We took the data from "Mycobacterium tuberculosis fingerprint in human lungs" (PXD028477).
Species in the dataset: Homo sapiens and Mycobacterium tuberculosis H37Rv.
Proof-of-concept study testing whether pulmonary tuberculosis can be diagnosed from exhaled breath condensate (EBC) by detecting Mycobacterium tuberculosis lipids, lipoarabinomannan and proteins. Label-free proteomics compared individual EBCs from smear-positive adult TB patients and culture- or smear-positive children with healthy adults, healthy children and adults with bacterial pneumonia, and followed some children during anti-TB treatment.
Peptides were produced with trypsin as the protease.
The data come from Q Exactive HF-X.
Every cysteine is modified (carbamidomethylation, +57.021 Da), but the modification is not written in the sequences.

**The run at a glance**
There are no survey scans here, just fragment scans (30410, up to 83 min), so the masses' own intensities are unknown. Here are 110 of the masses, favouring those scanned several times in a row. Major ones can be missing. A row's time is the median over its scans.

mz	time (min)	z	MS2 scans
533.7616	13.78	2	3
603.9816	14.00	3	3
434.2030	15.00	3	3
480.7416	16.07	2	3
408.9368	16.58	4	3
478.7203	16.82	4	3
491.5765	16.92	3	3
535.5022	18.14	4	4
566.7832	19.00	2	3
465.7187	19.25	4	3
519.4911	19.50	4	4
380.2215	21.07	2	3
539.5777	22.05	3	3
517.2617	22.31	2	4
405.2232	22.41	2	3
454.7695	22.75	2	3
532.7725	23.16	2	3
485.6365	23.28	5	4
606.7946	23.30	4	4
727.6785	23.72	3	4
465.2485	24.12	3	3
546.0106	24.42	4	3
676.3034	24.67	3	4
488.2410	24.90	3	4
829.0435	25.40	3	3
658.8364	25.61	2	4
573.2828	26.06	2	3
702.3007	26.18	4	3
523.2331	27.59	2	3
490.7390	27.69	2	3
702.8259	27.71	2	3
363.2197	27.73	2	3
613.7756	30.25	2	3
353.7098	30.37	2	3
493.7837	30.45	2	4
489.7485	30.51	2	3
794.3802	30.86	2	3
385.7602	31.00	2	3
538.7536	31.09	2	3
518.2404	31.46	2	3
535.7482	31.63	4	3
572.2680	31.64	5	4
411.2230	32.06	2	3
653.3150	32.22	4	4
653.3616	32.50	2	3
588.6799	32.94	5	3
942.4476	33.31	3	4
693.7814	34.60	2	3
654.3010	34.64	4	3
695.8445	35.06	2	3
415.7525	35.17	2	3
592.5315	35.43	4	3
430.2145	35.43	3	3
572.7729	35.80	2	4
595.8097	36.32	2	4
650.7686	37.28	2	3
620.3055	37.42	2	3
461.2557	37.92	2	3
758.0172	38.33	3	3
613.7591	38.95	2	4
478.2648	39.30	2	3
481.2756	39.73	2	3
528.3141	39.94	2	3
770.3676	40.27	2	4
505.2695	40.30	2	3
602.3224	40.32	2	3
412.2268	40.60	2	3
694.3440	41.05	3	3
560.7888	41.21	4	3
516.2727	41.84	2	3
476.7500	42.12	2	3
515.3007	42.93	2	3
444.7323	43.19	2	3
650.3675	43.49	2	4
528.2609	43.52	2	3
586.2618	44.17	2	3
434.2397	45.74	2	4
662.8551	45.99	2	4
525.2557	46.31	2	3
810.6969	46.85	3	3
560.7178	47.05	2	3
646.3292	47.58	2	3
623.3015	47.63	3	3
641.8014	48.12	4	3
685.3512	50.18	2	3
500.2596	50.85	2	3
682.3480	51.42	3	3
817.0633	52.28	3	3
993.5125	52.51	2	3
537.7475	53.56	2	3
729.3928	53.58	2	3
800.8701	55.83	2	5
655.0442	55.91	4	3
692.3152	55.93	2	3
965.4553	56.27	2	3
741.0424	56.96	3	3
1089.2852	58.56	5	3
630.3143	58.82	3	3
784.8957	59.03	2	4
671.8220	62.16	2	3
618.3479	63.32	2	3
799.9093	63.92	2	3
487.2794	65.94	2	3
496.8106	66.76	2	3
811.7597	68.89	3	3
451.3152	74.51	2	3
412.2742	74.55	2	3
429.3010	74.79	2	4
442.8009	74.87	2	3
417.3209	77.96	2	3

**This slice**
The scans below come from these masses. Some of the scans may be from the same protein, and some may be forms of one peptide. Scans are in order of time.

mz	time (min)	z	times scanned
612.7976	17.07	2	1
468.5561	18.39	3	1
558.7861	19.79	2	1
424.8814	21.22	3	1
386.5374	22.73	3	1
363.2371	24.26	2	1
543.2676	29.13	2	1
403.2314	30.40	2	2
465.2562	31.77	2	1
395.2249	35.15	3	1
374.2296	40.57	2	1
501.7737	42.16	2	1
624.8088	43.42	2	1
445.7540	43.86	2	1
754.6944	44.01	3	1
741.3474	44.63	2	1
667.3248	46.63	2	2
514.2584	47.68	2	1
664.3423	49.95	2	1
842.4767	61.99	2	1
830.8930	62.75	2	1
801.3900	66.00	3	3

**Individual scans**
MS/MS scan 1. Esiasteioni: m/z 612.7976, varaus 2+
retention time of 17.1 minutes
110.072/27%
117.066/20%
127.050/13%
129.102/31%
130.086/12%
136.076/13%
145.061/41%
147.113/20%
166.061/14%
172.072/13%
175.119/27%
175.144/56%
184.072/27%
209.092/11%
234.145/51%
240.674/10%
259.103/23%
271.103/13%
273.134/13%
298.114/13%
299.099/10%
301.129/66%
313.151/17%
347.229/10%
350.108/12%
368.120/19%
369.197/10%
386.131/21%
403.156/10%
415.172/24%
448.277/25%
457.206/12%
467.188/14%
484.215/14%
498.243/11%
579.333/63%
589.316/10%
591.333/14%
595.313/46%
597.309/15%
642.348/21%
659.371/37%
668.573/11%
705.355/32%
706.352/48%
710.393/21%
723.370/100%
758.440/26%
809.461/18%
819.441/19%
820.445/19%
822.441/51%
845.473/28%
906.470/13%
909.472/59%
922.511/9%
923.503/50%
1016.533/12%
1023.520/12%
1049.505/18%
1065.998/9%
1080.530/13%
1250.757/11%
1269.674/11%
First choice: GSGNSVQM(+15.99)TLSK
Assignment confidence: almost certain
From: Lipoarabinomannan carrier protein LprG (lprG, P9WK45)
Ions assigned:
110.072/27% <unassigned>
117.066/20% <a2>
127.050/13% <b2-H2O>
129.102/31% <y1-H2O>
130.086/12% <y1-NH3>
136.076/13% <unassigned>
145.061/41% <b2>
147.113/20% <y1>
166.061/14% <unassigned>
172.072/13% <internal GN>
175.119/27% <unassigned>
175.144/56% <unassigned>
184.072/27% <b3-H2O>
209.092/11% <unassigned>
234.145/51% <y2>
240.674/10% <unassigned>
259.103/23% <internal SGN>
271.103/13% <unassigned>
273.134/13% <unassigned>
298.114/13% <b4-H2O>
299.099/10% <b4-NH3>
301.129/66% <unassigned>
313.151/17% <unassigned>
347.229/10% <y3>
350.108/12% <unassigned>
368.120/19% <unassigned>
369.197/10% <unassigned>
386.131/21% <b5-NH3>
403.156/10% <b5>
415.172/24% <unassigned>
448.277/25% <y4>
457.206/12% <unassigned>
467.188/14% <unassigned>
484.215/14% <b6-H2O>
498.243/11% <unassigned>
579.333/63% <unassigned>
589.316/10% <unassigned>
591.333/14% <unassigned>
595.313/46% <y5>
597.309/15% <unassigned>
642.348/21% <unassigned>
659.371/37% <y6-CH4SO>
668.573/11% <unassigned>
705.355/32% <y6-H2O>
706.352/48% <unassigned>
710.393/21% <unassigned>
723.370/100% <y6>
758.440/26% <y7-CH4SO>
809.461/18% <unassigned>
819.441/19% <unassigned>
820.445/19% <unassigned>
822.441/51% <y7>
845.473/28% <y8-CH4SO>
906.470/13% <unassigned>
909.472/59% <y8>
922.511/9% <unassigned>
923.503/50% <unassigned>
1016.533/12% <y10-CH4SO>
1023.520/12% <y9>
1049.505/18% <unassigned>
1065.998/9% <unassigned>
1080.530/13% <y10>
1250.757/11% <unassigned>
1269.674/11% <unassigned>

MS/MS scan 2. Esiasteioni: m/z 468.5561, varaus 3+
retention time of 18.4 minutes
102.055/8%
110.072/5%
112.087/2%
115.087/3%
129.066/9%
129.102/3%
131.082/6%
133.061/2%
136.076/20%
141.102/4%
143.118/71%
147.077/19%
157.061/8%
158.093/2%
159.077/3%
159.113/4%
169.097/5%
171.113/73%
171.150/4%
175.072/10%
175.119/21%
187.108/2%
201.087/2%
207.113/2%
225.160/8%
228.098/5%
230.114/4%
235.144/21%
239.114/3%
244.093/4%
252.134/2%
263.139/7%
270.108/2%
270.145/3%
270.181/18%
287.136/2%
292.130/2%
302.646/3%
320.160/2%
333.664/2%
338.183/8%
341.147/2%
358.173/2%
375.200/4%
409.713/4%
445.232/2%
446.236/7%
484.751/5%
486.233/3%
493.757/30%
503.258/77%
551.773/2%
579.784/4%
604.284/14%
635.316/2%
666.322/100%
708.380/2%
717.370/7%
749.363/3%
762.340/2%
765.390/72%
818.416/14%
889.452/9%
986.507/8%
First choice: SSAGDPATLHEYR
Assignment confidence: almost certain
From: Conserved protein (Rv2161c, O06216)
Ions assigned:
102.055/8% <imm E>
110.072/5% <imm H>
112.087/2% <imm R-NH3>
115.087/3% <unassigned>
129.066/9% <unassigned>
129.102/3% <unassigned>
131.082/6% <unassigned>
133.061/2% <unassigned>
136.076/20% <imm Y>
141.102/4% <unassigned>
143.118/71% <unassigned>
147.077/19% <a2>
157.061/8% <b2-H2O>
158.093/2% <y1-NH3>
159.077/3% <unassigned>
159.113/4% <unassigned>
169.097/5% <unassigned>
171.113/73% <unassigned>
171.150/4% <unassigned>
175.072/10% <b2>
175.119/21% <y1>
187.108/2% <unassigned>
201.087/2% <unassigned>
207.113/2% <unassigned>
225.160/8% <unassigned>
228.098/5% <b3-H2O>
230.114/4% <unassigned>
235.144/21% <unassigned>
239.114/3% <unassigned>
244.093/4% <internal AGD>
252.134/2% <internal PAT-H2O>
263.139/7% <unassigned>
270.108/2% <internal GDP>
270.145/3% <internal PAT>
270.181/18% <unassigned>
287.136/2% <unassigned>
292.130/2% <unassigned>
302.646/3% <y4++>
320.160/2% <unassigned>
333.664/2% <unassigned>
338.183/8% <y2>
341.147/2% <internal AGDP>
358.173/2% <unassigned>
375.200/4% <unassigned>
409.713/4% <y6++>
445.232/2% <y7++>
446.236/7% <unassigned>
484.751/5% <y8-H2O++>
486.233/3% <unassigned>
493.757/30% <y8++>
503.258/77% <unassigned>
551.773/2% <unassigned>
579.784/4% <y10++>
604.284/14% <y4>
635.316/2% <unassigned>
666.322/100% <unassigned>
708.380/2% <unassigned>
717.370/7% <y5>
749.363/3% <unassigned>
762.340/2% <unassigned>
765.390/72% <unassigned>
818.416/14% <y6>
889.452/9% <y7>
986.507/8% <y8>

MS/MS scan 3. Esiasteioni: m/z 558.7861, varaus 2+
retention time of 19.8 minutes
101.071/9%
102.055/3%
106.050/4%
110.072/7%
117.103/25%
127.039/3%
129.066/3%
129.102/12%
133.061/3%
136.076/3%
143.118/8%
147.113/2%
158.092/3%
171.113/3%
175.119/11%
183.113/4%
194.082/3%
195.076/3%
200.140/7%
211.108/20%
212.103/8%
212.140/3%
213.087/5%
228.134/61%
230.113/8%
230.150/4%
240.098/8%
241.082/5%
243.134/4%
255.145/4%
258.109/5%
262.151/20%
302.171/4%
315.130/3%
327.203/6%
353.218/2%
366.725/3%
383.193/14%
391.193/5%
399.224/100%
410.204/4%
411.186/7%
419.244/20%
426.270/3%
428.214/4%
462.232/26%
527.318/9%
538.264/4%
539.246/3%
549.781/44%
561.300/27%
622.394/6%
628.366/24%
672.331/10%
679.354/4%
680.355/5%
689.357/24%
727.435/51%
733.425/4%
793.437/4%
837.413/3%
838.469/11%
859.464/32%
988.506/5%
First choice: QEGLQVAESR
Assignment confidence: almost certain
From: Uncharacterized protein Rv2277c (Rv2277c, P9WLF1) (or a close relative)
Ions assigned:
101.071/9% <a1>
102.055/3% <imm E>
106.050/4% <unassigned>
110.072/7% <unassigned>
117.103/25% <unassigned>
127.039/3% <unassigned>
129.066/3% <unassigned>
129.102/12% <unassigned>
133.061/3% <unassigned>
136.076/3% <unassigned>
143.118/8% <unassigned>
147.113/2% <unassigned>
158.092/3% <y1-NH3>
171.113/3% <unassigned>
175.119/11% <y1>
183.113/4% <unassigned>
194.082/3% <unassigned>
195.076/3% <unassigned>
200.140/7% <unassigned>
211.108/20% <unassigned>
212.103/8% <unassigned>
212.140/3% <unassigned>
213.087/5% <unassigned>
228.134/61% <unassigned>
230.113/8% <a2>
230.150/4% <unassigned>
240.098/8% <b2-H2O>
241.082/5% <b2-NH3>
243.134/4% <unassigned>
255.145/4% <unassigned>
258.109/5% <b2>
262.151/20% <y2>
302.171/4% <unassigned>
315.130/3% <b3>
327.203/6% <unassigned>
353.218/2% <unassigned>
366.725/3% <unassigned>
383.193/14% <unassigned>
391.193/5% <y3>
399.224/100% <unassigned>
410.204/4% <b4-H2O>
411.186/7% <b4-NH3>
419.244/20% <unassigned>
426.270/3% <unassigned>
428.214/4% <b4>
462.232/26% <y4>
527.318/9% <unassigned>
538.264/4% <b5-H2O>
539.246/3% <b5-NH3>
549.781/44% <precursor-H2O++>
561.300/27% <y5>
622.394/6% <unassigned>
628.366/24% <unassigned>
672.331/10% <y6-NH3>
679.354/4% <unassigned>
680.355/5% <unassigned>
689.357/24% <y6>
727.435/51% <unassigned>
733.425/4% <unassigned>
793.437/4% <unassigned>
837.413/3% <b8-H2O>
838.469/11% <unassigned>
859.464/32% <y8>
988.506/5% <y9>

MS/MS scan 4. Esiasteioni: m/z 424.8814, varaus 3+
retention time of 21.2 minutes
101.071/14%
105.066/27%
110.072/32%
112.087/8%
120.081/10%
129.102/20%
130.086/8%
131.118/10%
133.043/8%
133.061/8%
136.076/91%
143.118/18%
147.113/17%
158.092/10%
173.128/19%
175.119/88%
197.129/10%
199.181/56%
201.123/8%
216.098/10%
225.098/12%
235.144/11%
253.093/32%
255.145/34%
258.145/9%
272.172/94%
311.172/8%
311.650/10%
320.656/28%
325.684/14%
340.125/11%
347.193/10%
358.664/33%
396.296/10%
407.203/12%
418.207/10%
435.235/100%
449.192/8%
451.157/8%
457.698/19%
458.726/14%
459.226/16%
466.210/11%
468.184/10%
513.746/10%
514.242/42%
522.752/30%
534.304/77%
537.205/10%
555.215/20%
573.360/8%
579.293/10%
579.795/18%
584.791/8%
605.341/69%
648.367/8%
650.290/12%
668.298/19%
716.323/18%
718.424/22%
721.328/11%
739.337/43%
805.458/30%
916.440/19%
First choice: SQDHSLAVYPR
Assignment confidence: almost certain
From: Transcriptional regulator MraZ (mraZ, P9WJN9)
Ions assigned:
101.071/14% <imm Q>
105.066/27% <unassigned>
110.072/32% <imm H>
112.087/8% <imm R-NH3>
120.081/10% <unassigned>
129.102/20% <unassigned>
130.086/8% <unassigned>
131.118/10% <unassigned>
133.043/8% <unassigned>
133.061/8% <unassigned>
136.076/91% <imm Y>
143.118/18% <unassigned>
147.113/17% <unassigned>
158.092/10% <y1-NH3>
173.128/19% <internal SL-CO>
175.119/88% <y1>
197.129/10% <unassigned>
199.181/56% <unassigned>
201.123/8% <internal SL>
216.098/10% <b2>
225.098/12% <internal HS>
235.144/11% <unassigned>
253.093/32% <internal DH>
255.145/34% <y2-NH3>
258.145/9% <unassigned>
272.172/94% <y2>
311.172/8% <unassigned>
311.650/10% <unassigned>
320.656/28% <unassigned>
325.684/14% <unassigned>
340.125/11% <internal DHS>
347.193/10% <unassigned>
358.664/33% <unassigned>
396.296/10% <unassigned>
407.203/12% <unassigned>
418.207/10% <y3-NH3>
435.235/100% <y3>
449.192/8% <unassigned>
451.157/8% <b4-NH3>
457.698/19% <unassigned>
458.726/14% <unassigned>
459.226/16% <unassigned>
466.210/11% <unassigned>
468.184/10% <b4>
513.746/10% <unassigned>
514.242/42% <unassigned>
522.752/30% <unassigned>
534.304/77% <y4>
537.205/10% <b5-H2O>
555.215/20% <b5>
573.360/8% <unassigned>
579.293/10% <unassigned>
579.795/18% <unassigned>
584.791/8% <y10-NH3++>
605.341/69% <y5>
648.367/8% <unassigned>
650.290/12% <b6-H2O>
668.298/19% <b6>
716.323/18% <unassigned>
718.424/22% <y6>
721.328/11% <b7-H2O>
739.337/43% <b7>
805.458/30% <y7>
916.440/19% <unassigned>

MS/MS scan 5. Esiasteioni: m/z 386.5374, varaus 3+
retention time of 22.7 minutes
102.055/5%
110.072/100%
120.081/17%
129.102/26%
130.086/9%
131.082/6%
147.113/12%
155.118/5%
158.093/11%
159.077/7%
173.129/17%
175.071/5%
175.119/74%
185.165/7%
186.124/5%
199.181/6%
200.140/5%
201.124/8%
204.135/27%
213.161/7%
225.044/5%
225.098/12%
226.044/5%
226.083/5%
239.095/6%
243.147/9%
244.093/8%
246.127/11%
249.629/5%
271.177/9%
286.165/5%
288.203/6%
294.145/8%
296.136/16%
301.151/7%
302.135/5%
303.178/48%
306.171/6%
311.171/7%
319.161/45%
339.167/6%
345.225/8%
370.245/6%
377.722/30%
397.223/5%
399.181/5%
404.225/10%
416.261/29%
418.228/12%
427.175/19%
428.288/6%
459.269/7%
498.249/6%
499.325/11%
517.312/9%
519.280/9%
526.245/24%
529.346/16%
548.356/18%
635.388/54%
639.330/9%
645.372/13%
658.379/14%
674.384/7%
First choice: SAHMVLTVN(+0.98)GK
Assignment confidence: almost certain
From: Lipoarabinomannan carrier protein LprG (lprG, P9WK45)
Ions assigned:
102.055/5% <unassigned>
110.072/100% <imm H>
120.081/17% <unassigned>
129.102/26% <y1-H2O>
130.086/9% <y1-NH3>
131.082/6% <a2>
147.113/12% <y1>
155.118/5% <unassigned>
158.093/11% <unassigned>
159.077/7% <b2>
173.129/17% <unassigned>
175.071/5% <unassigned>
175.119/74% <unassigned>
185.165/7% <unassigned>
186.124/5% <y2-H2O>
199.181/6% <unassigned>
200.140/5% <unassigned>
201.124/8% <unassigned>
204.135/27% <y2>
213.161/7% <unassigned>
225.044/5% <unassigned>
225.098/12% <unassigned>
226.044/5% <unassigned>
226.083/5% <unassigned>
239.095/6% <unassigned>
243.147/9% <unassigned>
244.093/8% <unassigned>
246.127/11% <unassigned>
249.629/5% <unassigned>
271.177/9% <unassigned>
286.165/5% <unassigned>
288.203/6% <unassigned>
294.145/8% <unassigned>
296.136/16% <b3>
301.151/7% <y3-H2O>
302.135/5% <y3-NH3>
303.178/48% <unassigned>
306.171/6% <unassigned>
311.171/7% <unassigned>
319.161/45% <y3>
339.167/6% <unassigned>
345.225/8% <unassigned>
370.245/6% <unassigned>
377.722/30% <unassigned>
397.223/5% <unassigned>
399.181/5% <a4>
404.225/10% <unassigned>
416.261/29% <unassigned>
418.228/12% <y4>
427.175/19% <b4>
428.288/6% <unassigned>
459.269/7% <unassigned>
498.249/6% <a5>
499.325/11% <unassigned>
517.312/9% <unassigned>
519.280/9% <y5>
526.245/24% <b5>
529.346/16% <unassigned>
548.356/18% <unassigned>
635.388/54% <unassigned>
639.330/9% <b6>
645.372/13% <unassigned>
658.379/14% <unassigned>
674.384/7% <unassigned>

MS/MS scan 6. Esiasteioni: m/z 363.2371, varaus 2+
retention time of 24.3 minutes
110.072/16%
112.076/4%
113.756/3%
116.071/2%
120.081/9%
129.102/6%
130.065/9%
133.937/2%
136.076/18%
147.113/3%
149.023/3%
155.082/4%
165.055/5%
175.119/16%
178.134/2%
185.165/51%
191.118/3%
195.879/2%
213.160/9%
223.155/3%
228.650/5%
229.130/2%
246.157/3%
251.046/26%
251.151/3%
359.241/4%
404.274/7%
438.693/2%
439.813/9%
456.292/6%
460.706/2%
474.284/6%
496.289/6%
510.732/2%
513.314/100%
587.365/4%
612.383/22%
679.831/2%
First choice: IVGPLAR
Assignment confidence: more likely than not
Could also be: IVGPIAR (less likely)
From: Probable phosphatase Rv3661 (Rv3661, P9WGJ1)
Ions assigned for the leading candidate:
110.072/16% <unassigned>
112.076/4% <unassigned>
113.756/3% <unassigned>
116.071/2% <unassigned>
120.081/9% <unassigned>
129.102/6% <unassigned>
130.065/9% <unassigned>
133.937/2% <unassigned>
136.076/18% <unassigned>
147.113/3% <unassigned>
149.023/3% <unassigned>
155.082/4% <internal GP>
165.055/5% <unassigned>
175.119/16% <y1>
178.134/2% <unassigned>
185.165/51% <a2>
191.118/3% <unassigned>
195.879/2% <unassigned>
213.160/9% <b2>
223.155/3% <unassigned>
228.650/5% <y4++>
229.130/2% <y2-NH3>
246.157/3% <y2>
251.046/26% <unassigned>
251.151/3% <unassigned>
359.241/4% <y3>
404.274/7% <unassigned>
438.693/2% <unassigned>
439.813/9% <unassigned>
456.292/6% <y4>
460.706/2% <unassigned>
474.284/6% <unassigned>
496.289/6% <y5-NH3>
510.732/2% <unassigned>
513.314/100% <y5>
587.365/4% <unassigned>
612.383/22% <y6>
679.831/2% <unassigned>

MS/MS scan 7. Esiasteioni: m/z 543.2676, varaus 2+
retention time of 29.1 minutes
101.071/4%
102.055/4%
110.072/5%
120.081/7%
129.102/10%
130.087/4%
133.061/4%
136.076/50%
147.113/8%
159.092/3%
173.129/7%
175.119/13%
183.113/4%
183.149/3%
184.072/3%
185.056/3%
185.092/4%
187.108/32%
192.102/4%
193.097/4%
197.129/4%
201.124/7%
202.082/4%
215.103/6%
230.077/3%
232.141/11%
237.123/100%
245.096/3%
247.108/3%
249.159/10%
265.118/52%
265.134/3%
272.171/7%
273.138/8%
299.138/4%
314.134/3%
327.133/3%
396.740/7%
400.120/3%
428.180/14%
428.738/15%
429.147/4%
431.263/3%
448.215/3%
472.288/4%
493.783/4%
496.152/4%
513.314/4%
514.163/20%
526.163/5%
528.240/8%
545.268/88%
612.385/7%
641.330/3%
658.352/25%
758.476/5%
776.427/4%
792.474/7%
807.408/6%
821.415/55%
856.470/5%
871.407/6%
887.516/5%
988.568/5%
First choice: TYYLPSEGR
Assignment confidence: almost certain
From: Large ribosomal subunit protein bL28B (rpmB2, P9WHA9)
Ions assigned:
101.071/4% <unassigned>
102.055/4% <imm E>
110.072/5% <unassigned>
120.081/7% <unassigned>
129.102/10% <unassigned>
130.087/4% <unassigned>
133.061/4% <unassigned>
136.076/50% <imm Y>
147.113/8% <unassigned>
159.092/3% <unassigned>
173.129/7% <unassigned>
175.119/13% <y1>
183.113/4% <unassigned>
183.149/3% <unassigned>
184.072/3% <unassigned>
185.056/3% <unassigned>
185.092/4% <internal PS>
187.108/32% <unassigned>
192.102/4% <unassigned>
193.097/4% <unassigned>
197.129/4% <unassigned>
201.124/7% <unassigned>
202.082/4% <unassigned>
215.103/6% <unassigned>
230.077/3% <unassigned>
232.141/11% <y2>
237.123/100% <a2>
245.096/3% <unassigned>
247.108/3% <b2-H2O>
249.159/10% <unassigned>
265.118/52% <b2>
265.134/3% <unassigned>
272.171/7% <unassigned>
273.138/8% <y5++>
299.138/4% <internal YY-CO>
314.134/3% <internal PSE>
327.133/3% <internal YY>
396.740/7% <unassigned>
400.120/3% <unassigned>
428.180/14% <b3>
428.738/15% <unassigned>
429.147/4% <unassigned>
431.263/3% <unassigned>
448.215/3% <y4>
472.288/4% <unassigned>
493.783/4% <unassigned>
496.152/4% <unassigned>
513.314/4% <unassigned>
514.163/20% <unassigned>
526.163/5% <unassigned>
528.240/8% <y5-NH3>
545.268/88% <y5>
612.385/7% <unassigned>
641.330/3% <y6-NH3>
658.352/25% <y6>
758.476/5% <unassigned>
776.427/4% <unassigned>
792.474/7% <unassigned>
807.408/6% <unassigned>
821.415/55% <y7>
856.470/5% <unassigned>
871.407/6% <unassigned>
887.516/5% <unassigned>
988.568/5% <unassigned>

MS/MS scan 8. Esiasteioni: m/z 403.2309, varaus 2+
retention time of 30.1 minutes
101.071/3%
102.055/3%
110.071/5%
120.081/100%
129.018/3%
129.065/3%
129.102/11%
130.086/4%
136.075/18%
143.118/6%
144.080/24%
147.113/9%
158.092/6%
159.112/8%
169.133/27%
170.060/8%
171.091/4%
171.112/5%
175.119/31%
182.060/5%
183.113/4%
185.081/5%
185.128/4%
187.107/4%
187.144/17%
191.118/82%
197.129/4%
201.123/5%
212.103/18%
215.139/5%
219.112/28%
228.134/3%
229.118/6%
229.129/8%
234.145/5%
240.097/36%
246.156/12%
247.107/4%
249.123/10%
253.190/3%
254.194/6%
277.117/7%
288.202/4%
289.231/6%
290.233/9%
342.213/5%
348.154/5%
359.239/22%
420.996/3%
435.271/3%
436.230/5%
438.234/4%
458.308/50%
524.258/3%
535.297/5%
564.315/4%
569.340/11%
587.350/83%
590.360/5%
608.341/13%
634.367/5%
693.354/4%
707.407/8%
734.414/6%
First choice: AFEVIAR
Assignment confidence: almost certain
From: Conserved protein (Rv2161c, O06216)
Ions assigned:
101.071/3% <unassigned>
102.055/3% <imm E>
110.071/5% <unassigned>
120.081/100% <imm F>
129.018/3% <unassigned>
129.065/3% <unassigned>
129.102/11% <unassigned>
130.086/4% <unassigned>
136.075/18% <unassigned>
143.118/6% <unassigned>
144.080/24% <unassigned>
147.113/9% <unassigned>
158.092/6% <y1-NH3>
159.112/8% <unassigned>
169.133/27% <unassigned>
170.060/8% <unassigned>
171.091/4% <unassigned>
171.112/5% <unassigned>
175.119/31% <y1>
182.060/5% <unassigned>
183.113/4% <unassigned>
185.081/5% <unassigned>
185.128/4% <internal IA>
187.107/4% <unassigned>
187.144/17% <unassigned>
191.118/82% <a2>
197.129/4% <unassigned>
201.123/5% <internal EV-CO>
212.103/18% <unassigned>
215.139/5% <unassigned>
219.112/28% <b2>
228.134/3% <unassigned>
229.118/6% <internal EV>
229.129/8% <y2-NH3>
234.145/5% <unassigned>
240.097/36% <unassigned>
246.156/12% <y2>
247.107/4% <unassigned>
249.123/10% <internal FE-CO>
253.190/3% <unassigned>
254.194/6% <unassigned>
277.117/7% <internal FE>
288.202/4% <unassigned>
289.231/6% <unassigned>
290.233/9% <unassigned>
342.213/5% <y3-NH3>
348.154/5% <b3>
359.239/22% <y3>
420.996/3% <unassigned>
435.271/3% <unassigned>
436.230/5% <unassigned>
438.234/4% <unassigned>
458.308/50% <y4>
524.258/3% <unassigned>
535.297/5% <unassigned>
564.315/4% <unassigned>
569.340/11% <y5-H2O>
587.350/83% <y5>
590.360/5% <unassigned>
608.341/13% <unassigned>
634.367/5% <unassigned>
693.354/4% <unassigned>
707.407/8% <unassigned>
734.414/6% <y6>

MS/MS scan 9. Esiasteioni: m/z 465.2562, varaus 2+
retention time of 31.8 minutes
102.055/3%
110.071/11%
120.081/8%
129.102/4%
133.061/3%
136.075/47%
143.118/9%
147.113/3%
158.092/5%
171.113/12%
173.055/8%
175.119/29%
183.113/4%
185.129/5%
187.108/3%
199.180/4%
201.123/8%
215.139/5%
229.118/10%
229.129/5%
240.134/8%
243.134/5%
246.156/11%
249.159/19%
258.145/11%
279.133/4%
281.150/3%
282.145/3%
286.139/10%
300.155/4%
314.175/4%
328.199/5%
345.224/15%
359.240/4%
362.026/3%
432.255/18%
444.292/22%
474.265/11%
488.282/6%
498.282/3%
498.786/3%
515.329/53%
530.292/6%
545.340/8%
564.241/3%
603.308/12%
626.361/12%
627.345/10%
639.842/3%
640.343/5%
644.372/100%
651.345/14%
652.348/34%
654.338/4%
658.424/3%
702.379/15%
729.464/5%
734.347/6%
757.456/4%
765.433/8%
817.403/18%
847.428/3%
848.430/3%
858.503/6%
First choice: DGIEAVVAR
Assignment confidence: almost certain
From: Large ribosomal subunit protein bL28B (rpmB2, P9WHA9)
Ions assigned:
102.055/3% <imm E>
110.071/11% <unassigned>
120.081/8% <unassigned>
129.102/4% <unassigned>
133.061/3% <unassigned>
136.075/47% <unassigned>
143.118/9% <internal GI-CO>
147.113/3% <unassigned>
158.092/5% <y1-NH3>
171.113/12% <internal GI>
173.055/8% <b2>
175.119/29% <y1>
183.113/4% <unassigned>
185.129/5% <unassigned>
187.108/3% <unassigned>
199.180/4% <unassigned>
201.123/8% <unassigned>
215.139/5% <internal IE-CO>
229.118/10% <unassigned>
229.129/5% <y2-NH3>
240.134/8% <unassigned>
243.134/5% <internal IE>
246.156/11% <y2>
249.159/19% <unassigned>
258.145/11% <a3>
279.133/4% <unassigned>
281.150/3% <unassigned>
282.145/3% <internal GIE-H2O>
286.139/10% <b3>
300.155/4% <internal GIE>
314.175/4% <y6-NH3++>
328.199/5% <y3-NH3>
345.224/15% <y3>
359.240/4% <unassigned>
362.026/3% <unassigned>
432.255/18% <unassigned>
444.292/22% <y4>
474.265/11% <unassigned>
488.282/6% <unassigned>
498.282/3% <unassigned>
498.786/3% <unassigned>
515.329/53% <y5>
530.292/6% <unassigned>
545.340/8% <unassigned>
564.241/3% <unassigned>
603.308/12% <unassigned>
626.361/12% <y6-H2O>
627.345/10% <y6-NH3>
639.842/3% <unassigned>
640.343/5% <unassigned>
644.372/100% <y6>
651.345/14% <unassigned>
652.348/34% <unassigned>
654.338/4% <unassigned>
658.424/3% <unassigned>
702.379/15% <unassigned>
729.464/5% <unassigned>
734.347/6% <unassigned>
757.456/4% <y7>
765.433/8% <unassigned>
817.403/18% <unassigned>
847.428/3% <unassigned>
848.430/3% <unassigned>
858.503/6% <unassigned>

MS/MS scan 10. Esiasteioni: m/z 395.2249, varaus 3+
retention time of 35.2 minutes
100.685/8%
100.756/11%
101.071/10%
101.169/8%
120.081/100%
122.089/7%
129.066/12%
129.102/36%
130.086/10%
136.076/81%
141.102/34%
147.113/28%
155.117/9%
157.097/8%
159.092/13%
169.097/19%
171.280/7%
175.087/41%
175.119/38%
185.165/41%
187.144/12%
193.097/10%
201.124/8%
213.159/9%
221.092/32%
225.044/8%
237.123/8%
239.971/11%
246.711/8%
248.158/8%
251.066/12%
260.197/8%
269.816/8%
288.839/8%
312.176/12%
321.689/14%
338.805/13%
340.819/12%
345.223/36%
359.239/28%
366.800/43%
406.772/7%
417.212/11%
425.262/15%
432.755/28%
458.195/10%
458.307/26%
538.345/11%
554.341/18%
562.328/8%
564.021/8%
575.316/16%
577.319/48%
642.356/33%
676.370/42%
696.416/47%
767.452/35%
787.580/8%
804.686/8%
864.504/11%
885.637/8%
First choice: YGVPASALLHR
Assignment confidence: almost certain
From: 4-hydroxy-2-oxohexanoate aldolase (hsaF, P9WMK5)
Ions assigned:
100.685/8% <unassigned>
100.756/11% <unassigned>
101.071/10% <unassigned>
101.169/8% <unassigned>
120.081/100% <unassigned>
122.089/7% <unassigned>
129.066/12% <unassigned>
129.102/36% <unassigned>
130.086/10% <unassigned>
136.076/81% <imm Y>
141.102/34% <unassigned>
147.113/28% <unassigned>
155.117/9% <unassigned>
157.097/8% <unassigned>
159.092/13% <unassigned>
169.097/19% <unassigned>
171.280/7% <unassigned>
175.087/41% <unassigned>
175.119/38% <y1>
185.165/41% <unassigned>
187.144/12% <unassigned>
193.097/10% <a2>
201.124/8% <unassigned>
213.159/9% <unassigned>
221.092/32% <b2>
225.044/8% <unassigned>
237.123/8% <unassigned>
239.971/11% <unassigned>
246.711/8% <unassigned>
248.158/8% <unassigned>
251.066/12% <unassigned>
260.197/8% <unassigned>
269.816/8% <unassigned>
288.839/8% <y8+++>
312.176/12% <y2>
321.689/14% <unassigned>
338.805/13% <unassigned>
340.819/12% <unassigned>
345.223/36% <unassigned>
359.239/28% <unassigned>
366.800/43% <unassigned>
406.772/7% <unassigned>
417.212/11% <b4>
425.262/15% <y3>
432.755/28% <y8++>
458.195/10% <unassigned>
458.307/26% <unassigned>
538.345/11% <y4>
554.341/18% <unassigned>
562.328/8% <unassigned>
564.021/8% <unassigned>
575.316/16% <unassigned>
577.319/48% <unassigned>
642.356/33% <unassigned>
676.370/42% <unassigned>
696.416/47% <y6>
767.452/35% <y7>
787.580/8% <unassigned>
804.686/8% <unassigned>
864.504/11% <y8>
885.637/8% <unassigned>

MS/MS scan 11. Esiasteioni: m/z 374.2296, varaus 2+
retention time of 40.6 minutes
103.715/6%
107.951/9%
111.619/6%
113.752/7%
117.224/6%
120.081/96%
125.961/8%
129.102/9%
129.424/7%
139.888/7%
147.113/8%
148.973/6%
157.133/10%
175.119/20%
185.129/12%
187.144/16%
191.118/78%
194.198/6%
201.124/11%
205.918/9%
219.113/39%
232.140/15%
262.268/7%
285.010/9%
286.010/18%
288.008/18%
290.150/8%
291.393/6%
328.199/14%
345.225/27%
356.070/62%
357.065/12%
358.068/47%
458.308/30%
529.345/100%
First choice: AFAILGR
Assignment confidence: almost certain
From: GCN5-like protein acetyltransferase Rv2170 (Rv2170, O53504)
Ions assigned:
103.715/6% <unassigned>
107.951/9% <unassigned>
111.619/6% <unassigned>
113.752/7% <unassigned>
117.224/6% <unassigned>
120.081/96% <imm F>
125.961/8% <unassigned>
129.102/9% <unassigned>
129.424/7% <unassigned>
139.888/7% <unassigned>
147.113/8% <unassigned>
148.973/6% <unassigned>
157.133/10% <internal AI-CO>
175.119/20% <y1>
185.129/12% <internal AI>
187.144/16% <unassigned>
191.118/78% <a2>
194.198/6% <unassigned>
201.124/11% <unassigned>
205.918/9% <unassigned>
219.113/39% <b2>
232.140/15% <y2>
262.268/7% <unassigned>
285.010/9% <unassigned>
286.010/18% <unassigned>
288.008/18% <unassigned>
290.150/8% <b3>
291.393/6% <unassigned>
328.199/14% <y3-NH3>
345.225/27% <y3>
356.070/62% <unassigned>
357.065/12% <unassigned>
358.068/47% <unassigned>
458.308/30% <y4>
529.345/100% <y5>

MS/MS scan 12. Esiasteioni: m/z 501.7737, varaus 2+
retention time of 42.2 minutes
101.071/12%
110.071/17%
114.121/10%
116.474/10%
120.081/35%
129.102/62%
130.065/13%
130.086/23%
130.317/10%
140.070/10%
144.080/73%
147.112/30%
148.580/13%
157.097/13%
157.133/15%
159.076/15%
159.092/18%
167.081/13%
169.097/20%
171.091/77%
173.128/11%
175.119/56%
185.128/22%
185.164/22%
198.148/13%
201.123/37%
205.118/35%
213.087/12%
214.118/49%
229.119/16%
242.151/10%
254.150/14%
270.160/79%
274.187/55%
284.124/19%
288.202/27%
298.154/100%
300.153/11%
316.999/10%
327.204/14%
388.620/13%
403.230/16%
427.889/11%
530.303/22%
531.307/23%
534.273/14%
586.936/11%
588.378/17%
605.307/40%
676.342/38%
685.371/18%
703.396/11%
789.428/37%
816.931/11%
First choice: VNLAAMVER
Assignment confidence: almost certain
From: Conserved hypothetical alanine rich protein (Rv2681, I6XF17)
Ions assigned:
101.071/12% <unassigned>
110.071/17% <unassigned>
114.121/10% <unassigned>
116.474/10% <unassigned>
120.081/35% <unassigned>
129.102/62% <unassigned>
130.065/13% <unassigned>
130.086/23% <unassigned>
130.317/10% <unassigned>
140.070/10% <unassigned>
144.080/73% <unassigned>
147.112/30% <unassigned>
148.580/13% <unassigned>
157.097/13% <unassigned>
157.133/15% <unassigned>
159.076/15% <unassigned>
159.092/18% <unassigned>
167.081/13% <unassigned>
169.097/20% <unassigned>
171.091/77% <unassigned>
173.128/11% <unassigned>
175.119/56% <y1>
185.128/22% <unassigned>
185.164/22% <unassigned>
198.148/13% <unassigned>
201.123/37% <unassigned>
205.118/35% <unassigned>
213.087/12% <unassigned>
214.118/49% <b2>
229.119/16% <unassigned>
242.151/10% <unassigned>
254.150/14% <unassigned>
270.160/79% <unassigned>
274.187/55% <unassigned>
284.124/19% <unassigned>
288.202/27% <unassigned>
298.154/100% <unassigned>
300.153/11% <unassigned>
316.999/10% <unassigned>
327.204/14% <b3>
388.620/13% <unassigned>
403.230/16% <y3>
427.889/11% <unassigned>
530.303/22% <unassigned>
531.307/23% <unassigned>
534.273/14% <y4>
586.936/11% <unassigned>
588.378/17% <unassigned>
605.307/40% <y5>
676.342/38% <y6>
685.371/18% <unassigned>
703.396/11% <unassigned>
789.428/37% <y7>
816.931/11% <unassigned>

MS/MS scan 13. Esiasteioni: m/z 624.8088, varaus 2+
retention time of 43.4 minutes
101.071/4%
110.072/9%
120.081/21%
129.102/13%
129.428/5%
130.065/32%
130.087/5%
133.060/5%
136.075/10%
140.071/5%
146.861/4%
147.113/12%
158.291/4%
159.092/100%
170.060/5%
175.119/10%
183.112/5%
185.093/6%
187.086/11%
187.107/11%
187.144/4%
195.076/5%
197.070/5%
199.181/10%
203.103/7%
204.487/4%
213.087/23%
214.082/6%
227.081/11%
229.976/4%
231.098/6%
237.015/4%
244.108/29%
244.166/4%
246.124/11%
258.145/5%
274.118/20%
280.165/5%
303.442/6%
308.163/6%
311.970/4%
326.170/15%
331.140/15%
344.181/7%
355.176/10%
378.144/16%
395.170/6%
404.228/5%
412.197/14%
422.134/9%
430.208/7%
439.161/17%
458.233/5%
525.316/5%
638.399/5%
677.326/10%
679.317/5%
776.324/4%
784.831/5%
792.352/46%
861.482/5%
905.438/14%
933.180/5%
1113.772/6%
First choice: ETLIDGTDWAK
Assignment confidence: almost certain
From: Uncharacterized protein Rv1507c (Rv1507c, P9WLW5)
Ions assigned:
101.071/4% <unassigned>
110.072/9% <unassigned>
120.081/21% <unassigned>
129.102/13% <y1-H2O>
129.428/5% <unassigned>
130.065/32% <unassigned>
130.087/5% <y1-NH3>
133.060/5% <unassigned>
136.075/10% <unassigned>
140.071/5% <unassigned>
146.861/4% <unassigned>
147.113/12% <y1>
158.291/4% <unassigned>
159.092/100% <imm W>
170.060/5% <unassigned>
175.119/10% <unassigned>
183.112/5% <unassigned>
185.093/6% <unassigned>
187.086/11% <unassigned>
187.107/11% <unassigned>
187.144/4% <unassigned>
195.076/5% <unassigned>
197.070/5% <unassigned>
199.181/10% <unassigned>
203.103/7% <a2>
204.487/4% <unassigned>
213.087/23% <b2-H2O>
214.082/6% <unassigned>
227.081/11% <unassigned>
229.976/4% <unassigned>
231.098/6% <b2>
237.015/4% <unassigned>
244.108/29% <unassigned>
244.166/4% <unassigned>
246.124/11% <unassigned>
258.145/5% <unassigned>
274.118/20% <unassigned>
280.165/5% <unassigned>
303.442/6% <unassigned>
308.163/6% <unassigned>
311.970/4% <unassigned>
326.170/15% <b3-H2O>
331.140/15% <unassigned>
344.181/7% <b3>
355.176/10% <unassigned>
378.144/16% <unassigned>
395.170/6% <unassigned>
404.228/5% <y3>
412.197/14% <unassigned>
422.134/9% <unassigned>
430.208/7% <unassigned>
439.161/17% <unassigned>
458.233/5% <unassigned>
525.316/5% <unassigned>
638.399/5% <unassigned>
677.326/10% <y6>
679.317/5% <unassigned>
776.324/4% <unassigned>
784.831/5% <unassigned>
792.352/46% <y7>
861.482/5% <unassigned>
905.438/14% <y8>
933.180/5% <unassigned>
1113.772/6% <unassigned>

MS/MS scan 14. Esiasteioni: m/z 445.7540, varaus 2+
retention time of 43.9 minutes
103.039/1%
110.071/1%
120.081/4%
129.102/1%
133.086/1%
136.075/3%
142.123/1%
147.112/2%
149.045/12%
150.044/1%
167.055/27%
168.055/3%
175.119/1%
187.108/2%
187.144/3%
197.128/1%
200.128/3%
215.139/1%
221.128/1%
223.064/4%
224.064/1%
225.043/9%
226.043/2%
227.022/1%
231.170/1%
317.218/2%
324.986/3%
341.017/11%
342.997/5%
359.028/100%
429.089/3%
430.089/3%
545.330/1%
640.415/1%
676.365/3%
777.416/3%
First choice: LTMLDGLK
Assignment confidence: highly likely
From: (3R)-3-[(carboxymethyl)amino]fatty acid oxygenase/decarboxylase (Rv0097, P9WG83)
Ions assigned:
103.039/1% <unassigned>
110.071/1% <unassigned>
120.081/4% <unassigned>
129.102/1% <y1-H2O>
133.086/1% <unassigned>
136.075/3% <unassigned>
142.123/1% <unassigned>
147.112/2% <y1>
149.045/12% <unassigned>
150.044/1% <unassigned>
167.055/27% <unassigned>
168.055/3% <unassigned>
175.119/1% <unassigned>
187.108/2% <unassigned>
187.144/3% <a2>
197.128/1% <b2-H2O>
200.128/3% <unassigned>
215.139/1% <b2>
221.128/1% <unassigned>
223.064/4% <unassigned>
224.064/1% <unassigned>
225.043/9% <unassigned>
226.043/2% <unassigned>
227.022/1% <unassigned>
231.170/1% <unassigned>
317.218/2% <y3>
324.986/3% <unassigned>
341.017/11% <unassigned>
342.997/5% <unassigned>
359.028/100% <unassigned>
429.089/3% <unassigned>
430.089/3% <unassigned>
545.330/1% <y5>
640.415/1% <unassigned>
676.365/3% <y6>
777.416/3% <y7>

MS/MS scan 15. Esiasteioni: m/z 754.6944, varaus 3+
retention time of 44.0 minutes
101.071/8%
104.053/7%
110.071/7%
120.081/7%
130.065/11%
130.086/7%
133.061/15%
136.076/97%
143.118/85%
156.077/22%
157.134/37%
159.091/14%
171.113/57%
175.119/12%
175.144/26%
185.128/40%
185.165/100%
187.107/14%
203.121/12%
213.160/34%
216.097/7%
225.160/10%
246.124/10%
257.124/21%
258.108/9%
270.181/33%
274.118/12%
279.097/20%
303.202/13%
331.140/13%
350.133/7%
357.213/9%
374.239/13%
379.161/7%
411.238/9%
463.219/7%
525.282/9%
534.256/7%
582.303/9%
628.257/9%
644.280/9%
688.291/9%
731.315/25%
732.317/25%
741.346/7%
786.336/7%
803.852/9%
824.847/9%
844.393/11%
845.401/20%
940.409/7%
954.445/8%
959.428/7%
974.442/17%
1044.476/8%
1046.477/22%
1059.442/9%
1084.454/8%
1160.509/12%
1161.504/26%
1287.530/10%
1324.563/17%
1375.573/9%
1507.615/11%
First choice: unknown

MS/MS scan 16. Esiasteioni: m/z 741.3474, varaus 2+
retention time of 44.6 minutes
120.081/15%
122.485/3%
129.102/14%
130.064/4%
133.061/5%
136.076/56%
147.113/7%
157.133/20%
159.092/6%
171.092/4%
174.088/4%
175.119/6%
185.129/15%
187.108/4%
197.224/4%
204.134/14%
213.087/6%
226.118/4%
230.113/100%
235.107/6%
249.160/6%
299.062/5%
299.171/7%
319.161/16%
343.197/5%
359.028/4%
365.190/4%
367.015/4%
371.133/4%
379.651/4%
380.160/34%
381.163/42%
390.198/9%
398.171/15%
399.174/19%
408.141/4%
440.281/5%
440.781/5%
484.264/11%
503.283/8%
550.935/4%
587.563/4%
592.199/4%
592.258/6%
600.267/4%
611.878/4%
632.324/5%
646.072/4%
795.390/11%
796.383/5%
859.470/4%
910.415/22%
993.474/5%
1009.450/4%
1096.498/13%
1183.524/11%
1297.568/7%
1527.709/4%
First choice: LANSWDYELADGK
Assignment confidence: almost certain
From: Uncharacterized protein Rv1507c (Rv1507c, P9WLW5)
Ions assigned:
120.081/15% <unassigned>
122.485/3% <unassigned>
129.102/14% <y1-H2O>
130.064/4% <unassigned>
133.061/5% <unassigned>
136.076/56% <imm Y>
147.113/7% <y1>
157.133/20% <a2>
159.092/6% <imm W>
171.092/4% <unassigned>
174.088/4% <unassigned>
175.119/6% <unassigned>
185.129/15% <b2>
187.108/4% <y2-NH3>
197.224/4% <unassigned>
204.134/14% <y2>
213.087/6% <unassigned>
226.118/4% <unassigned>
230.113/100% <unassigned>
235.107/6% <unassigned>
249.160/6% <unassigned>
299.062/5% <unassigned>
299.171/7% <b3>
319.161/16% <y3>
343.197/5% <unassigned>
359.028/4% <unassigned>
365.190/4% <unassigned>
367.015/4% <unassigned>
371.133/4% <unassigned>
379.651/4% <unassigned>
380.160/34% <unassigned>
381.163/42% <unassigned>
390.198/9% <y4>
398.171/15% <unassigned>
399.174/19% <unassigned>
408.141/4% <internal DYE>
440.281/5% <unassigned>
440.781/5% <unassigned>
484.264/11% <unassigned>
503.283/8% <y5>
550.935/4% <unassigned>
587.563/4% <unassigned>
592.199/4% <unassigned>
592.258/6% <unassigned>
600.267/4% <unassigned>
611.878/4% <unassigned>
632.324/5% <y6>
646.072/4% <unassigned>
795.390/11% <y7>
796.383/5% <unassigned>
859.470/4% <unassigned>
910.415/22% <y8>
993.474/5% <unassigned>
1009.450/4% <unassigned>
1096.498/13% <y9>
1183.524/11% <y10>
1297.568/7% <y11>
1527.709/4% <unassigned>

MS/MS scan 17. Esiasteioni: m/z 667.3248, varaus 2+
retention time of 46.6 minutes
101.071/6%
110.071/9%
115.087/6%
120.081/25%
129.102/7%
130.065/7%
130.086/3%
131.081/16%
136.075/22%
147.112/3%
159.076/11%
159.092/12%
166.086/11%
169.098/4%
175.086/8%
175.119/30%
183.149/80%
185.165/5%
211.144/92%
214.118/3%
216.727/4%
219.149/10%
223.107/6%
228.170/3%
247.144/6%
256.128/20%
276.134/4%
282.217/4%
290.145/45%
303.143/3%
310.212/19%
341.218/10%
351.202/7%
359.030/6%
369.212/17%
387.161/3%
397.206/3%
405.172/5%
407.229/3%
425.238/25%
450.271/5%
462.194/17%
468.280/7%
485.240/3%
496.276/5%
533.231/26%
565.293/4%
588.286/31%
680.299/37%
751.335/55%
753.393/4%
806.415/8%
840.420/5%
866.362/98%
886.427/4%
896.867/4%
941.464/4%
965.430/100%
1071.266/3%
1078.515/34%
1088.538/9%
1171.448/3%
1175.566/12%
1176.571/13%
First choice: SAPLVDAFAGDDR
Assignment confidence: almost certain
From: Conserved protein (Rv2161c, O06216)
Ions assigned:
101.071/6% <unassigned>
110.071/9% <unassigned>
115.087/6% <unassigned>
120.081/25% <imm F>
129.102/7% <unassigned>
130.065/7% <unassigned>
130.086/3% <unassigned>
131.081/16% <a2>
136.075/22% <unassigned>
147.112/3% <unassigned>
159.076/11% <b2>
159.092/12% <unassigned>
166.086/11% <unassigned>
169.098/4% <internal AP>
175.086/8% <unassigned>
175.119/30% <y1>
183.149/80% <internal PL-CO>
185.165/5% <unassigned>
211.144/92% <internal PL>
214.118/3% <unassigned>
216.727/4% <unassigned>
219.149/10% <unassigned>
223.107/6% <unassigned>
228.170/3% <unassigned>
247.144/6% <unassigned>
256.128/20% <b3>
276.134/4% <internal FAG>
282.217/4% <unassigned>
290.145/45% <y2>
303.143/3% <unassigned>
310.212/19% <internal PLV>
341.218/10% <a4>
351.202/7% <b4-H2O>
359.030/6% <unassigned>
369.212/17% <b4>
387.161/3% <y3-H2O>
397.206/3% <unassigned>
405.172/5% <y3>
407.229/3% <unassigned>
425.238/25% <internal PLVD>
450.271/5% <b5-H2O>
462.194/17% <y4>
468.280/7% <b5>
485.240/3% <unassigned>
496.276/5% <internal PLVDA>
533.231/26% <y5>
565.293/4% <b6-H2O>
588.286/31% <y11++>
680.299/37% <y6>
751.335/55% <y7>
753.393/4% <unassigned>
806.415/8% <unassigned>
840.420/5% <unassigned>
866.362/98% <y8>
886.427/4% <unassigned>
896.867/4% <unassigned>
941.464/4% <unassigned>
965.430/100% <y9>
1071.266/3% <unassigned>
1078.515/34% <y10>
1088.538/9% <unassigned>
1171.448/3% <unassigned>
1175.566/12% <y11>
1176.571/13% <y11 M+1>

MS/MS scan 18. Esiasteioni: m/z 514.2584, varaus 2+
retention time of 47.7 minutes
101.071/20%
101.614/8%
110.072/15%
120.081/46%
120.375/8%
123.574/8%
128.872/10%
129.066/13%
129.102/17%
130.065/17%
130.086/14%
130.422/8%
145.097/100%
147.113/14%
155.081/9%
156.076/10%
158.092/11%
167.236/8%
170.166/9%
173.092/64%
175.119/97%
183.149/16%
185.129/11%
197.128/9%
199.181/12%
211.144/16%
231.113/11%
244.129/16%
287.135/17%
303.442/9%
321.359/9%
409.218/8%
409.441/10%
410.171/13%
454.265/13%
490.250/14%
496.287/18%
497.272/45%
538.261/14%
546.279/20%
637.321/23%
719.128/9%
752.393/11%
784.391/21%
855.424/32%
First choice: TAAFFDLDK
Assignment confidence: almost certain
From: Probable phosphatase Rv3661 (Rv3661, P9WGJ1)
Ions assigned:
101.071/20% <unassigned>
101.614/8% <unassigned>
110.072/15% <unassigned>
120.081/46% <imm F>
120.375/8% <unassigned>
123.574/8% <unassigned>
128.872/10% <unassigned>
129.066/13% <unassigned>
129.102/17% <y1-H2O>
130.065/17% <unassigned>
130.086/14% <y1-NH3>
130.422/8% <unassigned>
145.097/100% <a2>
147.113/14% <y1>
155.081/9% <b2-H2O>
156.076/10% <unassigned>
158.092/11% <unassigned>
167.236/8% <unassigned>
170.166/9% <unassigned>
173.092/64% <b2>
175.119/97% <unassigned>
183.149/16% <unassigned>
185.129/11% <unassigned>
197.128/9% <unassigned>
199.181/12% <unassigned>
211.144/16% <unassigned>
231.113/11% <unassigned>
244.129/16% <b3>
287.135/17% <unassigned>
303.442/9% <unassigned>
321.359/9% <unassigned>
409.218/8% <unassigned>
409.441/10% <unassigned>
410.171/13% <internal FFD>
454.265/13% <unassigned>
490.250/14% <y4>
496.287/18% <unassigned>
497.272/45% <unassigned>
538.261/14% <b5>
546.279/20% <unassigned>
637.321/23% <y5>
719.128/9% <unassigned>
752.393/11% <unassigned>
784.391/21% <y6>
855.424/32% <y7>

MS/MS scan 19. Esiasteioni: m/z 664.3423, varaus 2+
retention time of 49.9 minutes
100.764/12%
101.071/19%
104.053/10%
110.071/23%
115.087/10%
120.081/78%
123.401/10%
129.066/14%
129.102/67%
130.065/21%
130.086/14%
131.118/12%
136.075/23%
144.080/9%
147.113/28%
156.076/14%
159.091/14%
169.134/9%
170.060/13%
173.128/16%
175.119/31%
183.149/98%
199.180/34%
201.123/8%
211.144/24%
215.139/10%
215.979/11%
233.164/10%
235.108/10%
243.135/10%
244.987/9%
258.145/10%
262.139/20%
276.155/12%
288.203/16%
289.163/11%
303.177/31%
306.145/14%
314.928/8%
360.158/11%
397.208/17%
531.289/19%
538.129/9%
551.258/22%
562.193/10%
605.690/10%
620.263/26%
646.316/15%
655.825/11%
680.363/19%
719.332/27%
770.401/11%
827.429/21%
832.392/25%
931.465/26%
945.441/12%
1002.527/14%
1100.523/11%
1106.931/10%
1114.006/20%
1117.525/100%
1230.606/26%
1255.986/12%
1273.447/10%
First choice: PIGEVWDEINR
Assignment confidence: highly likely
From: (3R)-3-[(carboxymethyl)amino]fatty acid oxygenase/decarboxylase (Rv0097, P9WG83)
Ions assigned:
100.764/12% <unassigned>
101.071/19% <unassigned>
104.053/10% <unassigned>
110.071/23% <unassigned>
115.087/10% <unassigned>
120.081/78% <unassigned>
123.401/10% <unassigned>
129.066/14% <unassigned>
129.102/67% <unassigned>
130.065/21% <unassigned>
130.086/14% <unassigned>
131.118/12% <unassigned>
136.075/23% <unassigned>
144.080/9% <unassigned>
147.113/28% <unassigned>
156.076/14% <unassigned>
159.091/14% <imm W>
169.134/9% <unassigned>
170.060/13% <unassigned>
173.128/16% <unassigned>
175.119/31% <y1>
183.149/98% <a2>
199.180/34% <unassigned>
201.123/8% <unassigned>
211.144/24% <b2>
215.139/10% <unassigned>
215.979/11% <unassigned>
233.164/10% <unassigned>
235.108/10% <unassigned>
243.135/10% <unassigned>
244.987/9% <unassigned>
258.145/10% <unassigned>
262.139/20% <unassigned>
276.155/12% <unassigned>
288.203/16% <unassigned>
289.163/11% <y2>
303.177/31% <unassigned>
306.145/14% <unassigned>
314.928/8% <unassigned>
360.158/11% <unassigned>
397.208/17% <b4>
531.289/19% <y4>
538.129/9% <unassigned>
551.258/22% <unassigned>
562.193/10% <unassigned>
605.690/10% <unassigned>
620.263/26% <unassigned>
646.316/15% <y5>
655.825/11% <precursor-NH3++>
680.363/19% <unassigned>
719.332/27% <unassigned>
770.401/11% <unassigned>
827.429/21% <unassigned>
832.392/25% <y6>
931.465/26% <y7>
945.441/12% <unassigned>
1002.527/14% <unassigned>
1100.523/11% <unassigned>
1106.931/10% <unassigned>
1114.006/20% <unassigned>
1117.525/100% <y9>
1230.606/26% <y10>
1255.986/12% <unassigned>
1273.447/10% <unassigned>

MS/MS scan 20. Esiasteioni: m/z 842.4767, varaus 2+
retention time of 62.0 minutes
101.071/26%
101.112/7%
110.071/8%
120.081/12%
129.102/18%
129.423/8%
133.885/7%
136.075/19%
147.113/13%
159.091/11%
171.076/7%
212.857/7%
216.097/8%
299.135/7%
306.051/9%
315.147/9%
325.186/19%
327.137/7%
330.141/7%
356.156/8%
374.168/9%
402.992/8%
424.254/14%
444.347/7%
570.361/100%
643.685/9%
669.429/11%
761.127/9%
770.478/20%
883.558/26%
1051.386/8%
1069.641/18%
First choice: TSQGLQWITVPVQVK
Assignment confidence: almost certain
From: Uncharacterized protein Rv1507c (Rv1507c, P9WLW5)
Ions assigned:
101.071/26% <imm Q>
101.112/7% <unassigned>
110.071/8% <unassigned>
120.081/12% <unassigned>
129.102/18% <y1-H2O>
129.423/8% <unassigned>
133.885/7% <unassigned>
136.075/19% <unassigned>
147.113/13% <y1>
159.091/11% <imm W>
171.076/7% <b2-H2O>
212.857/7% <unassigned>
216.097/8% <internal SQ>
299.135/7% <b3-H2O>
306.051/9% <unassigned>
315.147/9% <internal QW>
325.186/19% <internal PVQ>
327.137/7% <unassigned>
330.141/7% <unassigned>
356.156/8% <b4-H2O>
374.168/9% <b4>
402.992/8% <unassigned>
424.254/14% <internal VPVQ>
444.347/7% <unassigned>
570.361/100% <y5>
643.685/9% <unassigned>
669.429/11% <y6>
761.127/9% <unassigned>
770.478/20% <y7>
883.558/26% <y8>
1051.386/8% <unassigned>
1069.641/18% <y9>

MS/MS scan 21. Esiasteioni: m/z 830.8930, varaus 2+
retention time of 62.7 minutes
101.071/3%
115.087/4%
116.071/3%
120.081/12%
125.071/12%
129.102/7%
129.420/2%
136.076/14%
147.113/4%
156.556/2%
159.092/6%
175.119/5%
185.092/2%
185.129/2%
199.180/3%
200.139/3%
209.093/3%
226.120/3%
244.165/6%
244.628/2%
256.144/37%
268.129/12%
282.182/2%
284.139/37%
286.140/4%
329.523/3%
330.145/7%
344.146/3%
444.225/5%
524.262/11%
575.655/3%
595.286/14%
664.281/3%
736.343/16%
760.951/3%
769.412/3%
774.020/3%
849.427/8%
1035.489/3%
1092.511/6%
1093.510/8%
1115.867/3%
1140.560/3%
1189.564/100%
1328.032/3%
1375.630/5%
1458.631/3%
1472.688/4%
First choice: STPWPGGELPDWYR
Assignment confidence: almost certain
From: Conserved protein (Rv2161c, O06216)
Ions assigned:
101.071/3% <unassigned>
115.087/4% <unassigned>
116.071/3% <unassigned>
120.081/12% <unassigned>
125.071/12% <unassigned>
129.102/7% <unassigned>
129.420/2% <unassigned>
136.076/14% <imm Y>
147.113/4% <unassigned>
156.556/2% <unassigned>
159.092/6% <imm W>
175.119/5% <y1>
185.092/2% <unassigned>
185.129/2% <unassigned>
199.180/3% <unassigned>
200.139/3% <unassigned>
209.093/3% <unassigned>
226.120/3% <unassigned>
244.165/6% <unassigned>
244.628/2% <unassigned>
256.144/37% <internal PW-CO>
268.129/12% <b3-H2O>
282.182/2% <unassigned>
284.139/37% <internal PW>
286.140/4% <b3>
329.523/3% <unassigned>
330.145/7% <unassigned>
344.146/3% <unassigned>
444.225/5% <unassigned>
524.262/11% <y3>
575.655/3% <unassigned>
595.286/14% <y10++>
664.281/3% <unassigned>
736.343/16% <y5>
760.951/3% <unassigned>
769.412/3% <unassigned>
774.020/3% <unassigned>
849.427/8% <y6>
1035.489/3% <y8>
1092.511/6% <y9>
1093.510/8% <y9 M+1>
1115.867/3% <unassigned>
1140.560/3% <unassigned>
1189.564/100% <y10>
1328.032/3% <unassigned>
1375.630/5% <unassigned>
1458.631/3% <unassigned>
1472.688/4% <y12>

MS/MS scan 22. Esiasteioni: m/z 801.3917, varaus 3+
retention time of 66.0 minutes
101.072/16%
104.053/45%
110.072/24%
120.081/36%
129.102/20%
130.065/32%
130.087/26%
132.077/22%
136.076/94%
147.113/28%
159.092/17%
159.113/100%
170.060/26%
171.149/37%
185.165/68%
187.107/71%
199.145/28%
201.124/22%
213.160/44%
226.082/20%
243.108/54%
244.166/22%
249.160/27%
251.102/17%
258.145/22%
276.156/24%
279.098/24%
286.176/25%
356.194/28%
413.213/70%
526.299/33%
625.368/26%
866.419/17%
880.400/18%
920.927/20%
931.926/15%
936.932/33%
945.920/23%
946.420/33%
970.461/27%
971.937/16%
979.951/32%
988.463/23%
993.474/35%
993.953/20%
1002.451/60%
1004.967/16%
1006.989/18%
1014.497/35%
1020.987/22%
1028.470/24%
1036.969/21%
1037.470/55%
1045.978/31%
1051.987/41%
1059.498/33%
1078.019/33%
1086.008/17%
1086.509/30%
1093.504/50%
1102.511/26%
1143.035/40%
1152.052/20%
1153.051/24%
First choice: unknown

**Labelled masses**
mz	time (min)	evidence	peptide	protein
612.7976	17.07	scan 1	GSGNSVQM(+15.99)TLSK	lprG
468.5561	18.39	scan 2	SSAGDPATLHEYR	Conserved protein (O06216)
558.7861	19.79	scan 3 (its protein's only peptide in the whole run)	QEGLQVAESR	Rv2277c (or a close relative) (rests on one peptide)
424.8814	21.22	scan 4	SQDHSLAVYPR	mraZ
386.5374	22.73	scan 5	SAHMVLTVN(+0.98)GK	lprG
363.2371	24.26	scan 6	IVGPLAR (I or L uncertain)	Rv3661
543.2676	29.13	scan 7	TYYLPSEGR	rpmB2
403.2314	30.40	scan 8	AFEVIAR	Conserved protein (O06216)
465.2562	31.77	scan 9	DGIEAVVAR	rpmB2
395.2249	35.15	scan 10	YGVPASALLHR	hsaF
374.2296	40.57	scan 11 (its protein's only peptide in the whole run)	AFAILGR	Rv2170 (rests on one peptide)
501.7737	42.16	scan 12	VNLAAMVER	Conserved hypothetical alanine rich protein (I6XF17)
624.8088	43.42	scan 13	ETLIDGTDWAK	Rv1507c
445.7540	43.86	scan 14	LTMLDGLK	Rv0097
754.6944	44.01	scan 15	unknown	-
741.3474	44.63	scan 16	LANSWDYELADGK	Rv1507c
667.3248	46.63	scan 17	SAPLVDAFAGDDR	Conserved protein (O06216)
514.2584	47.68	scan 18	TAAFFDLDK	Rv3661
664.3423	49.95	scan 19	PIGEVWDEINR	Rv0097
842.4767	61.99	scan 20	TSQGLQWITVPVQVK	Rv1507c
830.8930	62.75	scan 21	STPWPGGELPDWYR	Conserved protein (O06216)
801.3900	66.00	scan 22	unknown	-

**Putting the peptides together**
- Scans 1 and 5: 2 peptides of Lipoarabinomannan carrier protein LprG (lprG, P9WK45). These scans cover residues 57-67 and 212-223 of its 236 residues.
- Scans 2, 8, 17 and 21: 4 peptides of Conserved protein (Rv2161c, O06216). These scans cover residues 44-57, 185-191, 232-244 and 270-282 of its 288 residues.
- Scans 6 and 18: 2 peptides of Probable phosphatase Rv3661 (Rv3661, P9WGJ1). These scans cover residues 26-34 and 143-149 of its 287 residues.
- Scans 7 and 9: 2 peptides of Large ribosomal subunit protein bL28B (rpmB2, P9WHA9). These scans cover residues 37-45 and 62-70 of its 78 residues.
- Scans 13, 16 and 20: 3 peptides of Uncharacterized protein Rv1507c (Rv1507c, P9WLW5). These scans cover residues 48-62, 71-81 and 137-149 of its 231 residues.
- Scans 14 and 19: 2 peptides of (3R)-3-[(carboxymethyl)amino]fatty acid oxygenase/decarboxylase (Rv0097, P9WG83). These scans cover residues 167-177 and 276-283 of its 289 residues.